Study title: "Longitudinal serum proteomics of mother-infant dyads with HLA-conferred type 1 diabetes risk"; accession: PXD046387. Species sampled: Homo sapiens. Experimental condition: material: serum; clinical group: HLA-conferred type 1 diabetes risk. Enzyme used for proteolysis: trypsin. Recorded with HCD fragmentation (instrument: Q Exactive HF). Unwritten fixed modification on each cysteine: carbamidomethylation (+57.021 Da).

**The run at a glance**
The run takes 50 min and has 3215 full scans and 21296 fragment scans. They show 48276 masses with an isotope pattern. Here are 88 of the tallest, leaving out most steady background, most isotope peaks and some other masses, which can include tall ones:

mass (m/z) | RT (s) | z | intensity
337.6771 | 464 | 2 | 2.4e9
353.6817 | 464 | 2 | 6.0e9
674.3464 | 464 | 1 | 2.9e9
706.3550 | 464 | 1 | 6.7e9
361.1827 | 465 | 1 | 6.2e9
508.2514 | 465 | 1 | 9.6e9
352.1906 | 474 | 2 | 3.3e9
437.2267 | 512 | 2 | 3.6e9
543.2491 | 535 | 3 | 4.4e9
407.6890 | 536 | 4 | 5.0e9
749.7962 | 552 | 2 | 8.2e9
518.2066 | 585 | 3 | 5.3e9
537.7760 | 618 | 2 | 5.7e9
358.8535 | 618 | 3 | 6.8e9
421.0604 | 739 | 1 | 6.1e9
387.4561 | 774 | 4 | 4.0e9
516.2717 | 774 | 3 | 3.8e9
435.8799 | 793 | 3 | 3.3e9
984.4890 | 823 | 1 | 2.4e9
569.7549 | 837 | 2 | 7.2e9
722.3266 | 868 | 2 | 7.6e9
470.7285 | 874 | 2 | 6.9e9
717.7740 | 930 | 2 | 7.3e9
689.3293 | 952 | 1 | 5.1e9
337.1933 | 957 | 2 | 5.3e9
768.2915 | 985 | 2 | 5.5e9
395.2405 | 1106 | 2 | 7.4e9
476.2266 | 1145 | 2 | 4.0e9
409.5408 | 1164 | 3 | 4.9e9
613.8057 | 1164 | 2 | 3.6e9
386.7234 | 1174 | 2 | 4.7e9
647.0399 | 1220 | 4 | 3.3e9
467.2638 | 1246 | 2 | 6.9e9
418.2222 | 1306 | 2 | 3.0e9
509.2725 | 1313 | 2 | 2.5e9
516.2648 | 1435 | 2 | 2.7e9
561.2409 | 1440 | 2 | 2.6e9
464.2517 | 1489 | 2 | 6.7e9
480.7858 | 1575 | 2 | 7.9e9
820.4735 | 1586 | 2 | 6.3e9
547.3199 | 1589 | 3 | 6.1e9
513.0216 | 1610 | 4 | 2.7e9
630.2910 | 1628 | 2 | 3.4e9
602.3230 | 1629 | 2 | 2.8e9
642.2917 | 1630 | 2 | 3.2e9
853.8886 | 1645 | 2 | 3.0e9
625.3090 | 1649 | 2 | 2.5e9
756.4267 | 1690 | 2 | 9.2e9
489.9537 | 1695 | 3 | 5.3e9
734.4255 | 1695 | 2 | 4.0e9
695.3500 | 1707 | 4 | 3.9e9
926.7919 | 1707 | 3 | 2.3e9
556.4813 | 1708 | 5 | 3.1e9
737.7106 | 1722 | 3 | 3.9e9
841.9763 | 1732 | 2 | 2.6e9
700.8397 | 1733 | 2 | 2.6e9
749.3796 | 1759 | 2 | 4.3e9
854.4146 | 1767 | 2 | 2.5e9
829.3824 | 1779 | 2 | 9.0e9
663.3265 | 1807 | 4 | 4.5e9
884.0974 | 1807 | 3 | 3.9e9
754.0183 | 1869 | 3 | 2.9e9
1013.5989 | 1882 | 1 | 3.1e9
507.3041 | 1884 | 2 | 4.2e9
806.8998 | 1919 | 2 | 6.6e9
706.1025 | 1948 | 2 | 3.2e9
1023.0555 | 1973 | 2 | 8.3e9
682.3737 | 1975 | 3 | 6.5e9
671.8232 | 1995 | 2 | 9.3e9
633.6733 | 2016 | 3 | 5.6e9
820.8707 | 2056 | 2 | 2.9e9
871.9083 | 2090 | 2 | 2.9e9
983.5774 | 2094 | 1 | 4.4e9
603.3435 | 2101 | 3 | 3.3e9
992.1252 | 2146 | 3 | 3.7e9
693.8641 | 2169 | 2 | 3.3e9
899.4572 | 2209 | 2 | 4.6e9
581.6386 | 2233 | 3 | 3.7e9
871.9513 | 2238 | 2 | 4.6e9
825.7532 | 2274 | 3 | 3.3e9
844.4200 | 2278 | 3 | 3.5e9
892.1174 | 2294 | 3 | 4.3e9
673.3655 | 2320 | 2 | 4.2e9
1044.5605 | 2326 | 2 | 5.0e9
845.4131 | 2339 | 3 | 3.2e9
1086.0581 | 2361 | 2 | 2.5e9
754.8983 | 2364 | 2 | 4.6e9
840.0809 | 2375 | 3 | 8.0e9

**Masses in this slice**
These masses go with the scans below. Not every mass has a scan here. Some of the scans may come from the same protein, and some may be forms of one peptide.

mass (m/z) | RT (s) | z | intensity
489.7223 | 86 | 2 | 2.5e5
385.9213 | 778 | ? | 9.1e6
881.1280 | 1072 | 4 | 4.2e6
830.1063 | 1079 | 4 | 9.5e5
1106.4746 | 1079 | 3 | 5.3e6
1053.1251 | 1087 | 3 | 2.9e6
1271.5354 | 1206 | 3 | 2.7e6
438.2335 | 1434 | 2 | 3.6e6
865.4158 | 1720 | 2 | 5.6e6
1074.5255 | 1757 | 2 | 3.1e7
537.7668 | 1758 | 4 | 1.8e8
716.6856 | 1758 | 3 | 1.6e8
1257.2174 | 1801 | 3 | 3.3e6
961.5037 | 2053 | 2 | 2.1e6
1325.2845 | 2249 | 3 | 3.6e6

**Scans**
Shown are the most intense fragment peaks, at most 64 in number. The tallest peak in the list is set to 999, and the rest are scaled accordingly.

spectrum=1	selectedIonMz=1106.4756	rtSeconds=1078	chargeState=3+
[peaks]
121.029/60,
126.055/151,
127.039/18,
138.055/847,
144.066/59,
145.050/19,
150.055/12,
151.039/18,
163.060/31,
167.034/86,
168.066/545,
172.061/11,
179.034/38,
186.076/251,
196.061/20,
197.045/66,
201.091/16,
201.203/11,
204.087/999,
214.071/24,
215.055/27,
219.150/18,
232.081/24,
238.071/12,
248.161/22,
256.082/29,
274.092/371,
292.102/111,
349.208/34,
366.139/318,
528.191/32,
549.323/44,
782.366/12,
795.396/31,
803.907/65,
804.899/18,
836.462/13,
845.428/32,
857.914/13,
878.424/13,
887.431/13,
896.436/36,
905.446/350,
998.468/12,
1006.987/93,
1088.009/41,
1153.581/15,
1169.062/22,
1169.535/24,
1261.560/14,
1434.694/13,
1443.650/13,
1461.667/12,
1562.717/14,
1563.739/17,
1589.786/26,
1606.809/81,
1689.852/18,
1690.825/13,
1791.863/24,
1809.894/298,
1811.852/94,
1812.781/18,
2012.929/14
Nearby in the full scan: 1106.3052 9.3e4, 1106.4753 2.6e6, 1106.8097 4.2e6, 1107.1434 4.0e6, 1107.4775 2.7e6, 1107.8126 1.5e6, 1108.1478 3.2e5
Peaks accounted for:
ion	m/z
y2	248.161
y3	349.208
y5	549.323
y8	836.462
b14-NH3	1443.650
a2	219.150
ox HexNAc fragment	138.055
ox HexNAc fragment	144.066
ox HexNAc-2H2O	168.066
ox HexNAc-H2O	186.076
ox HexNAc	204.087
ox NeuAc-H2O	274.092
ox NeuAc	292.102
ox HexHexNAc	366.139
ox Hex2HexNAc	528.191
Y0++	803.907
Y1++	905.446
Y2++	1006.987
Y3++	1088.009
Y4++	1169.062
Y0	1606.809
Y1	1809.894
Y2	2012.929
Likeliest peptide: FVEGSHN[+1710.5977]STVSLTTK
P(correct): 90%
From: Apolipoprotein B-100 (APOB, P04114)

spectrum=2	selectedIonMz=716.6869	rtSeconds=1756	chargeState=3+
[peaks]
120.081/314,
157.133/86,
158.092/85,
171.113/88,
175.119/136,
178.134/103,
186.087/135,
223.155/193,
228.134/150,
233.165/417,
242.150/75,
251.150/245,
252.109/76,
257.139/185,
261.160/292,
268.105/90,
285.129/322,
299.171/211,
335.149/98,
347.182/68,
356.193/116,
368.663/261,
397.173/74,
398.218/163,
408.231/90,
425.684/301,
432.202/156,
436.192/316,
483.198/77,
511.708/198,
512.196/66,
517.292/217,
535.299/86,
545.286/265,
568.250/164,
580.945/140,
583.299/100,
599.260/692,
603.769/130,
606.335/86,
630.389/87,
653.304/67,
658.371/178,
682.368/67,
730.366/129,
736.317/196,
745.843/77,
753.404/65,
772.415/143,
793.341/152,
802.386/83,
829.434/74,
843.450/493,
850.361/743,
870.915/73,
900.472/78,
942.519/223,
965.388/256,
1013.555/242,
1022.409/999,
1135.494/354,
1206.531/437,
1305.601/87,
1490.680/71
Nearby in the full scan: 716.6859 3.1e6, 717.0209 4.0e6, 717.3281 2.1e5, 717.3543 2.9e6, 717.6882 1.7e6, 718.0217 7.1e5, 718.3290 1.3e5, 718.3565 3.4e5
Peaks accounted for:
ion	m/z
y1	175.119
y2	335.149
y4	599.260
y5	736.317
y5++	368.663
y6	793.341
y6++	397.173
y7	850.361
y7++	425.684
y8	965.388
y8++	483.198
y9	1022.409
y9++	511.708
y10	1135.494
y10++	568.250
y11	1206.531
y11++	603.769
y12	1305.601
y12++	653.304
y14	1490.680
y14++	745.843
y15++	802.386
y16++	870.915
y16+++	580.945
b2	261.160
b3	408.231
b4	545.286
b5	658.371
b6	772.415
b7	843.450
b8	942.519
b9	1013.555
y1-NH3	158.092
a2	233.165
a4	517.292
internal AV	171.113
internal NA	186.087
internal HL-CO	223.155
internal LN	228.134
internal AVA	242.150
internal HL	251.150
internal GGH	252.109
internal LNA	299.171
internal NAVA	356.193
internal FHL	398.218
internal FFH	432.202
imm F	120.081
Likeliest peptide: IFFHLNAVALGDGGHYTCR
P(correct): 99%
From: Alpha-1B-glycoprotein (A1BG, P04217)

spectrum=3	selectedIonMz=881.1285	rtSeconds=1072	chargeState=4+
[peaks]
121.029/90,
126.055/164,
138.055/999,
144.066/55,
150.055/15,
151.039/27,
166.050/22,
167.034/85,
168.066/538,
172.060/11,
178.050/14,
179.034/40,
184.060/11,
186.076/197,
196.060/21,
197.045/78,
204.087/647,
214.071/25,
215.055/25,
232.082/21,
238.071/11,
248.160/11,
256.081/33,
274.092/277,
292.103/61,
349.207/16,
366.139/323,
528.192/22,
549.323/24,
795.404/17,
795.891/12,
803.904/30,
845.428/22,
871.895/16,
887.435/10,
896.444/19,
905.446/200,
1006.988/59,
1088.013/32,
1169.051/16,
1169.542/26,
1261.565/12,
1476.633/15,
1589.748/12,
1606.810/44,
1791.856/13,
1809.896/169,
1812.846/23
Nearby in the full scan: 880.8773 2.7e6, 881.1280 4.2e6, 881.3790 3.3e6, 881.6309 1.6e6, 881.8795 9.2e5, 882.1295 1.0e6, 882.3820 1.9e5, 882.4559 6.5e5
Peaks accounted for:
ion	m/z
y2	248.160
y3	349.207
y5	549.323
ox HexNAc fragment	138.055
ox HexNAc fragment	144.066
ox HexNAc-2H2O	168.066
ox HexNAc-H2O	186.076
ox HexNAc	204.087
ox NeuAc-H2O	274.092
ox NeuAc	292.103
ox HexHexNAc	366.139
ox Hex2HexNAc	528.192
Y0++	803.904
Y1++	905.446
Y2++	1006.988
Y3++	1088.013
Y4++	1169.051
Y0	1606.810
Y1	1809.896
Y4++ 13C	1169.542
Likeliest peptide: FVEGSHN[+1913.6770]STVSLTTK selected as M+1
P(correct): 90%
From: Apolipoprotein B-100 (APOB, P04114)

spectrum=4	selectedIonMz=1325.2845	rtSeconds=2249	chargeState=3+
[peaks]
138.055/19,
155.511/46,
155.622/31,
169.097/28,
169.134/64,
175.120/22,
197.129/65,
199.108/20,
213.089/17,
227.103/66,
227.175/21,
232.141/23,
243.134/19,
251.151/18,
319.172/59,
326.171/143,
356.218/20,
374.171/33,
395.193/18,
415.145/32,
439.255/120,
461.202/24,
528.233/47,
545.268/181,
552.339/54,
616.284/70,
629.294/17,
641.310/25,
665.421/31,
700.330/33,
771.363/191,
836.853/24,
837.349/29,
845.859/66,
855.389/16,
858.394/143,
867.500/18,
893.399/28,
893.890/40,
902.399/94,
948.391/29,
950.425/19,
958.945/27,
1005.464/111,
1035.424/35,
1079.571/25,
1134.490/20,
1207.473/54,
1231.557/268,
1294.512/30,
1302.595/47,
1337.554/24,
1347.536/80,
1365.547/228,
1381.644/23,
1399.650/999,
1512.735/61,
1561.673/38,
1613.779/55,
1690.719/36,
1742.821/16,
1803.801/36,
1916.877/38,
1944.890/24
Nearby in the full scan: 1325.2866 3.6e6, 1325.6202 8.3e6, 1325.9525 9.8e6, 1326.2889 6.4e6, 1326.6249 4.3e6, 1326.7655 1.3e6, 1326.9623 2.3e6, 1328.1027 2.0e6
Peaks accounted for:
ion	m/z
y1	175.120
y2	232.141
y3	319.172
y5	545.268
y7	771.363
y8	858.394
y9	1005.464
y11	1231.557
y11++	616.284
y12	1302.595
y13	1399.650
y13++	700.330
y14	1512.735
y15	1613.779
y16	1742.821
y18	1944.890
b2	251.151
b8	948.391
b9	1035.424
b11	1207.473
b12	1294.512
b13	1365.547
b15	1561.673
b16	1690.719
b16++	845.859
b17	1803.801
b17++	902.399
b18	1916.877
b18++	958.945
y13-H2O	1381.644
b13-H2O	1347.536
b16-H2O++	836.853
b16-NH3++	837.349
b17-H2O++	893.399
b17-NH3++	893.890
b18-NH3++	950.425
a13	1337.554
internal AP	169.097
internal PV-CO	169.134
internal PV	197.129
internal PE-CO	199.108
internal PE	227.103
internal LI	227.175
internal EL	243.134
internal PVE	326.171
internal ELI	356.218
internal PEF	374.171
internal PAPE	395.193
internal PVEL	439.255
internal PEFS	461.202
internal PVELI	552.339
internal PAPEFS	629.294
internal PVELIL	665.421
Likeliest peptide: LHDNQN[-17.0265]GWSGDSAPVELILSDETLPAPEFSPEPESGR
P(correct): 30%
Could also be: LHDN[-17.0265]QNGWSGDSAPVELILSDETLPAPEFSPEPESGR, probability 30%; LHDNQ[-17.0265]NGWSGDSAPVELILSDETLPAPEFSPEPESGR, probability 15%
From: Alpha-1B-glycoprotein (A1BG, P04217), if the peptide is right

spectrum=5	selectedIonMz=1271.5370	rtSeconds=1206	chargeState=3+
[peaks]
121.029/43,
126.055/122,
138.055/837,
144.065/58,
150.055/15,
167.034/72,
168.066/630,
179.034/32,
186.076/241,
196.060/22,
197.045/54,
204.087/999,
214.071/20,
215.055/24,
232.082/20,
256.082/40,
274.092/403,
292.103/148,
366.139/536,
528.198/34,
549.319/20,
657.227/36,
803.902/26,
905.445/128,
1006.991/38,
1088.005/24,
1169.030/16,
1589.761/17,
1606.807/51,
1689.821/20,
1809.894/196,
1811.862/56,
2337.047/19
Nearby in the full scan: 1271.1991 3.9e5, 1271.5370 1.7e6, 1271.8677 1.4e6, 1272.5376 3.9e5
Peaks accounted for: -
Likeliest peptide: no confident match

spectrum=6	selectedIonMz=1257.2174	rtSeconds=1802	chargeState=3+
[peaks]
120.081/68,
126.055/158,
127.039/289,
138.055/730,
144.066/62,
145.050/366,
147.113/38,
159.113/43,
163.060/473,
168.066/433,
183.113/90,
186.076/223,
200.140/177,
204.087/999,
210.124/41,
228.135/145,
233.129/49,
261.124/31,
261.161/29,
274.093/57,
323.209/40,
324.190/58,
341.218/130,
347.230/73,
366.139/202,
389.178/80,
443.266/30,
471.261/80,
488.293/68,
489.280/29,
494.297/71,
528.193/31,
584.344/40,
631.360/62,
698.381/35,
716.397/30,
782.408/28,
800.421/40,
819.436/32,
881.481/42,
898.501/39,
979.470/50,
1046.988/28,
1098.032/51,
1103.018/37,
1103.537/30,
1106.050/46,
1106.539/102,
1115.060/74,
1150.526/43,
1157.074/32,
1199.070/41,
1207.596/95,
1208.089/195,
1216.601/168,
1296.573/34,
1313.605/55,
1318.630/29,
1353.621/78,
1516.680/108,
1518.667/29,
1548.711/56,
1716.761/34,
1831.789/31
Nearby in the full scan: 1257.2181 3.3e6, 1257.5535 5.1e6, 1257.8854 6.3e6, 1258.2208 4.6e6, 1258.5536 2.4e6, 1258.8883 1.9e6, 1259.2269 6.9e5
Peaks accounted for:
ion	m/z
y1	147.113
y3	347.230
y4	494.297
y5	631.360
y7	819.436
y8	979.470
y10	1150.526
y11	1313.605
b2	228.135
b3	341.218
b4	488.293
b6	716.397
y11-NH3	1296.573
b2-H2O	210.124
b3-H2O	323.209
b3-NH3	324.190
b4-NH3	471.261
b5-NH3	584.344
b6-H2O	698.381
b7-NH3	800.421
b8-H2O	898.501
a2	200.140
ox HexNAc fragment	138.055
ox HexNAc fragment	144.066
ox HexNAc-2H2O	168.066
ox HexNAc-H2O	186.076
ox HexNAc	204.087
ox HexHexNAc	366.139
ox Hex2HexNAc	528.193
Y0++	1115.060
Y1++	1216.601
internal LF	261.161
imm F	120.081
Likeliest peptide: QVLFLDTVYGN[+1540.5285]CSTHFTVK
P(correct): 90%
From: Apolipoprotein B-100 (APOB, P04114)

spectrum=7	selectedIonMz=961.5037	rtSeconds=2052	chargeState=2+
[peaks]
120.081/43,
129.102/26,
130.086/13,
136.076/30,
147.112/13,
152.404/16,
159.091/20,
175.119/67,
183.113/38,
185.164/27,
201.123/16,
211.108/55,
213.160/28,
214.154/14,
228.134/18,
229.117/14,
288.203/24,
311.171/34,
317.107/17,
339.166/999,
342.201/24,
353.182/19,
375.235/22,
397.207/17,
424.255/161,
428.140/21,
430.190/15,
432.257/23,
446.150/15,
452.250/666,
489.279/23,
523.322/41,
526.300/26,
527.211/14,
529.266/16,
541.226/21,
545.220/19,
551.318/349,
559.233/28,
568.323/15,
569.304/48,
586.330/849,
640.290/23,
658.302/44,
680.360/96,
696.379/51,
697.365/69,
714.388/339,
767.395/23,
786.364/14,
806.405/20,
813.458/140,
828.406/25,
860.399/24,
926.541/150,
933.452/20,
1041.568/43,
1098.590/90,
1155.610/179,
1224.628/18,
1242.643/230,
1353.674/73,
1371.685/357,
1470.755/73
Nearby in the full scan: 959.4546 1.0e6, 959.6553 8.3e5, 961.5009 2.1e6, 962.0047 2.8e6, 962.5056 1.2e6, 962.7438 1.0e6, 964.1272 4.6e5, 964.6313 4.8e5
Peaks accounted for: -
Likeliest peptide: none found

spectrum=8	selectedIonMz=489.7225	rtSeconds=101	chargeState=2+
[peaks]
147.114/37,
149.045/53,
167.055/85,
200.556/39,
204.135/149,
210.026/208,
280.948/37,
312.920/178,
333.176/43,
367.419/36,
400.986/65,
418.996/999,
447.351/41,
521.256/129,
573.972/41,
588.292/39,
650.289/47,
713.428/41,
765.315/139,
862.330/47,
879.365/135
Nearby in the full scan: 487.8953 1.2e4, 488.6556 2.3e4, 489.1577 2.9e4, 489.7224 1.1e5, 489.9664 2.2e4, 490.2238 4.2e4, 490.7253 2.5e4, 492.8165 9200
Peaks accounted for:
ion	m/z
y1	147.114
y2	204.135
y3	333.176
y5	521.256
y6	650.289
y7	765.315
y8	879.365
y8-NH3	862.330
Likeliest peptide: VNDESTEGK
P(correct): 99%
From: Apolipoprotein B-100 (APOB, P04114)

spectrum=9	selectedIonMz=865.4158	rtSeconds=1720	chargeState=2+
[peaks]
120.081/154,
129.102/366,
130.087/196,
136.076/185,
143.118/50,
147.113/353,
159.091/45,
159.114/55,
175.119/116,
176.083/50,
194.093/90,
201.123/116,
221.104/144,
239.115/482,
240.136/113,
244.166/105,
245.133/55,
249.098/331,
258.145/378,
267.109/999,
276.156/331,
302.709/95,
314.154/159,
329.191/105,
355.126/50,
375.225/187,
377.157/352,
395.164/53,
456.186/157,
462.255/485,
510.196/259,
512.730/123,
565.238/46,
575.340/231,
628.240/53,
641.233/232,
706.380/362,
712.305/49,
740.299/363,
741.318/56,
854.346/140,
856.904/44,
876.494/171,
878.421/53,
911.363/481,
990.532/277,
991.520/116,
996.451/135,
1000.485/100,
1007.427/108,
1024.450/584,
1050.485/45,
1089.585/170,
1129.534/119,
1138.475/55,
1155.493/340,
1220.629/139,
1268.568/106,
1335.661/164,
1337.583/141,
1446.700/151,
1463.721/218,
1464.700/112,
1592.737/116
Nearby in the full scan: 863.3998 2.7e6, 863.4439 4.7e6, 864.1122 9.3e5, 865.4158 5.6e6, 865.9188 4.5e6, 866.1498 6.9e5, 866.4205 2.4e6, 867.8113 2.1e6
Peaks accounted for:
ion	m/z
y1	147.113
y2	276.156
y3	375.225
y4	462.255
y5	575.340
y6	706.380
y8	876.494
y9	990.532
y10	1089.585
y11	1220.629
y12	1335.661
y13	1463.721
y14	1592.737
b2	267.109
b3	395.164
b4	510.196
b5	641.233
b6	740.299
b7	854.346
b8	911.363
b8++	456.186
b9	1024.450
b9++	512.730
b10	1155.493
b11	1268.568
y1-H2O	129.102
y1-NH3	130.087
y2-H2O	258.145
y13-NH3	1446.700
b2-H2O	249.098
b3-H2O	377.157
b9-NH3	1007.427
b10-NH3	1138.475
b12-H2O	1337.583
a2	239.115
a6	712.305
a9	996.451
prec-NH3++	856.904
internal LS	201.123
internal IM	245.133
Likeliest peptide: HEQDMVNGIMLSVEK
P(correct): 99%
From: Apolipoprotein B-100 (APOB, P04114)

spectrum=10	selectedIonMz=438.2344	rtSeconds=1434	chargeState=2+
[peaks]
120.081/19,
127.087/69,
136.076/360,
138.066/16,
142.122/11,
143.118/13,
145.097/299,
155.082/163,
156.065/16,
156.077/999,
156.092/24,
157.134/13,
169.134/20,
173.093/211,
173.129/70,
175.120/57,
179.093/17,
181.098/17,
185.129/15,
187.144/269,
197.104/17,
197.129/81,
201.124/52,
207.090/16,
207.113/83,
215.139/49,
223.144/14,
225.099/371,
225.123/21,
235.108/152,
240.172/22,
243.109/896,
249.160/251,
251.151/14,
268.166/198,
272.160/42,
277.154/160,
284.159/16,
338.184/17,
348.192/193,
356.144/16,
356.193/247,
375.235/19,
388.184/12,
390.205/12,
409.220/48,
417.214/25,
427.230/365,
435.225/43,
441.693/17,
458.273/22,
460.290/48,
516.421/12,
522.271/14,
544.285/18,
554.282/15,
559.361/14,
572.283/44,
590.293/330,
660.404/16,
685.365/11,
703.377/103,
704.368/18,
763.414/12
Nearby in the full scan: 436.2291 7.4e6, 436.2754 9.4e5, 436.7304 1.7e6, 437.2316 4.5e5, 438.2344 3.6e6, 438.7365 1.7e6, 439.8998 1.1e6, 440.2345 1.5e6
Peaks accounted for:
ion	m/z
y1	156.077
y2	243.109
y3	356.193
y4	427.230
y5	590.293
y6	703.377
b2	173.093
y1-H2O	138.066
y2-H2O	225.099
y3-H2O	338.184
y4-H2O	409.220
y5-H2O	572.283
y6-H2O	685.365
b2-H2O	155.082
b3-H2O	268.166
a2	145.097
internal AL-CO	157.134
internal LS-CO	173.129
internal AL	185.129
internal TL-CO	187.144
internal TL-H2O	197.129
internal LS	201.124
internal YA-CO	207.113
internal TL	215.139
internal YA	235.108
internal LY-CO	249.160
internal ALS	272.160
internal LY	277.154
internal LYA	348.192
internal YALS	435.225
imm Y	136.076
Likeliest peptide: ATLYALSH
P(correct): 99%
From: Apolipoprotein B-100 (APOB, P04114)

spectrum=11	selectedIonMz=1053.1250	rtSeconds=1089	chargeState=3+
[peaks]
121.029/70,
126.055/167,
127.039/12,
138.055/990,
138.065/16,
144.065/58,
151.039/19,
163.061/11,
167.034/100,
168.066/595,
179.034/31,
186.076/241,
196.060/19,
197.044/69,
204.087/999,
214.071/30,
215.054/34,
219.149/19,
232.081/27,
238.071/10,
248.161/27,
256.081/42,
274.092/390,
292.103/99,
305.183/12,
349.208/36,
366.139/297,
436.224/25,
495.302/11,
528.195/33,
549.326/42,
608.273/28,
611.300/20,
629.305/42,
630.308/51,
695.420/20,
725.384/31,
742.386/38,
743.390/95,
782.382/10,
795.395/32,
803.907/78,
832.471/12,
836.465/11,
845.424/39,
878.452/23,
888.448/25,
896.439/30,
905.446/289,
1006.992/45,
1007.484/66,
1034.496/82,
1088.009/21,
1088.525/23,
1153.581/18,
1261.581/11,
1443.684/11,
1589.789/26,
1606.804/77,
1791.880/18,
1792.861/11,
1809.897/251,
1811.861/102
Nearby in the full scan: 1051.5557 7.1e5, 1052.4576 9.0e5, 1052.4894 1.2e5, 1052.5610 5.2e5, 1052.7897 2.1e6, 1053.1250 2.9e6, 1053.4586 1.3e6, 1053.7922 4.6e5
Peaks accounted for:
ion	m/z
y2	248.161
y3	349.208
y5	549.326
y8	836.465
b14-NH3	1443.684
a2	219.149
ox HexNAc fragment	138.055
ox HexNAc fragment	144.065
ox HexNAc-2H2O	168.066
ox HexNAc-H2O	186.076
ox HexNAc	204.087
ox NeuAc-H2O	274.092
ox NeuAc	292.103
ox HexHexNAc	366.139
ox Hex2HexNAc	528.195
Y0++	803.907
Y1++	905.446
Y2++	1006.992
Y3++	1088.009
Y0	1606.804
Y1	1809.897
Likeliest peptide: FVEGSHN[+1548.5448]STVSLTTK selected as M+2
P(correct): 90%
From: Apolipoprotein B-100 (APOB, P04114)

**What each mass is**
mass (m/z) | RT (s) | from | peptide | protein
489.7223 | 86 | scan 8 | VNDESTEGK | APOB
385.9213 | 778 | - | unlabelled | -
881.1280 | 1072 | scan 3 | FVEGSHN[+1913.6770]STVSLTTK selected as M+1 | APOB
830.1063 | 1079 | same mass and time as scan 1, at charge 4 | FVEGSHN[+1710.5977]STVSLTTK | APOB
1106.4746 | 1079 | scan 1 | FVEGSHN[+1710.5977]STVSLTTK | APOB
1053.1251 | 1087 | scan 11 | FVEGSHN[+1548.5448]STVSLTTK selected as M+2 | APOB
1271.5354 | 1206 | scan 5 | unlabelled | -
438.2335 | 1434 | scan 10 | ATLYALSH | APOB
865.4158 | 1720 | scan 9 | HEQDMVNGIMLSVEK | APOB
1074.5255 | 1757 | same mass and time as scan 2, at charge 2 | IFFHLNAVALGDGGHYTCR | A1BG
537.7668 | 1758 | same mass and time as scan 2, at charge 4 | IFFHLNAVALGDGGHYTCR | A1BG
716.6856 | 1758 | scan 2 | IFFHLNAVALGDGGHYTCR | A1BG
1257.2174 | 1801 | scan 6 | QVLFLDTVYGN[+1540.5285]CSTHFTVK | APOB
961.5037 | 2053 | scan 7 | unlabelled | -
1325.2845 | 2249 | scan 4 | LHDNQN[-17.0265]GWSGDSAPVELILSDETLPAPEFSPEPESGR (only a guess) | A1BG, if the peptide is right

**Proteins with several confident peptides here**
- Scans 1, 3, 6, 8, 9, 10 and 11: 5 peptides of Apolipoprotein B-100 (APOB, P04114). These scans cover residues 175-193, 440-447, 746-760, 1079-1087 and 3405-3419 of its 4563 residues.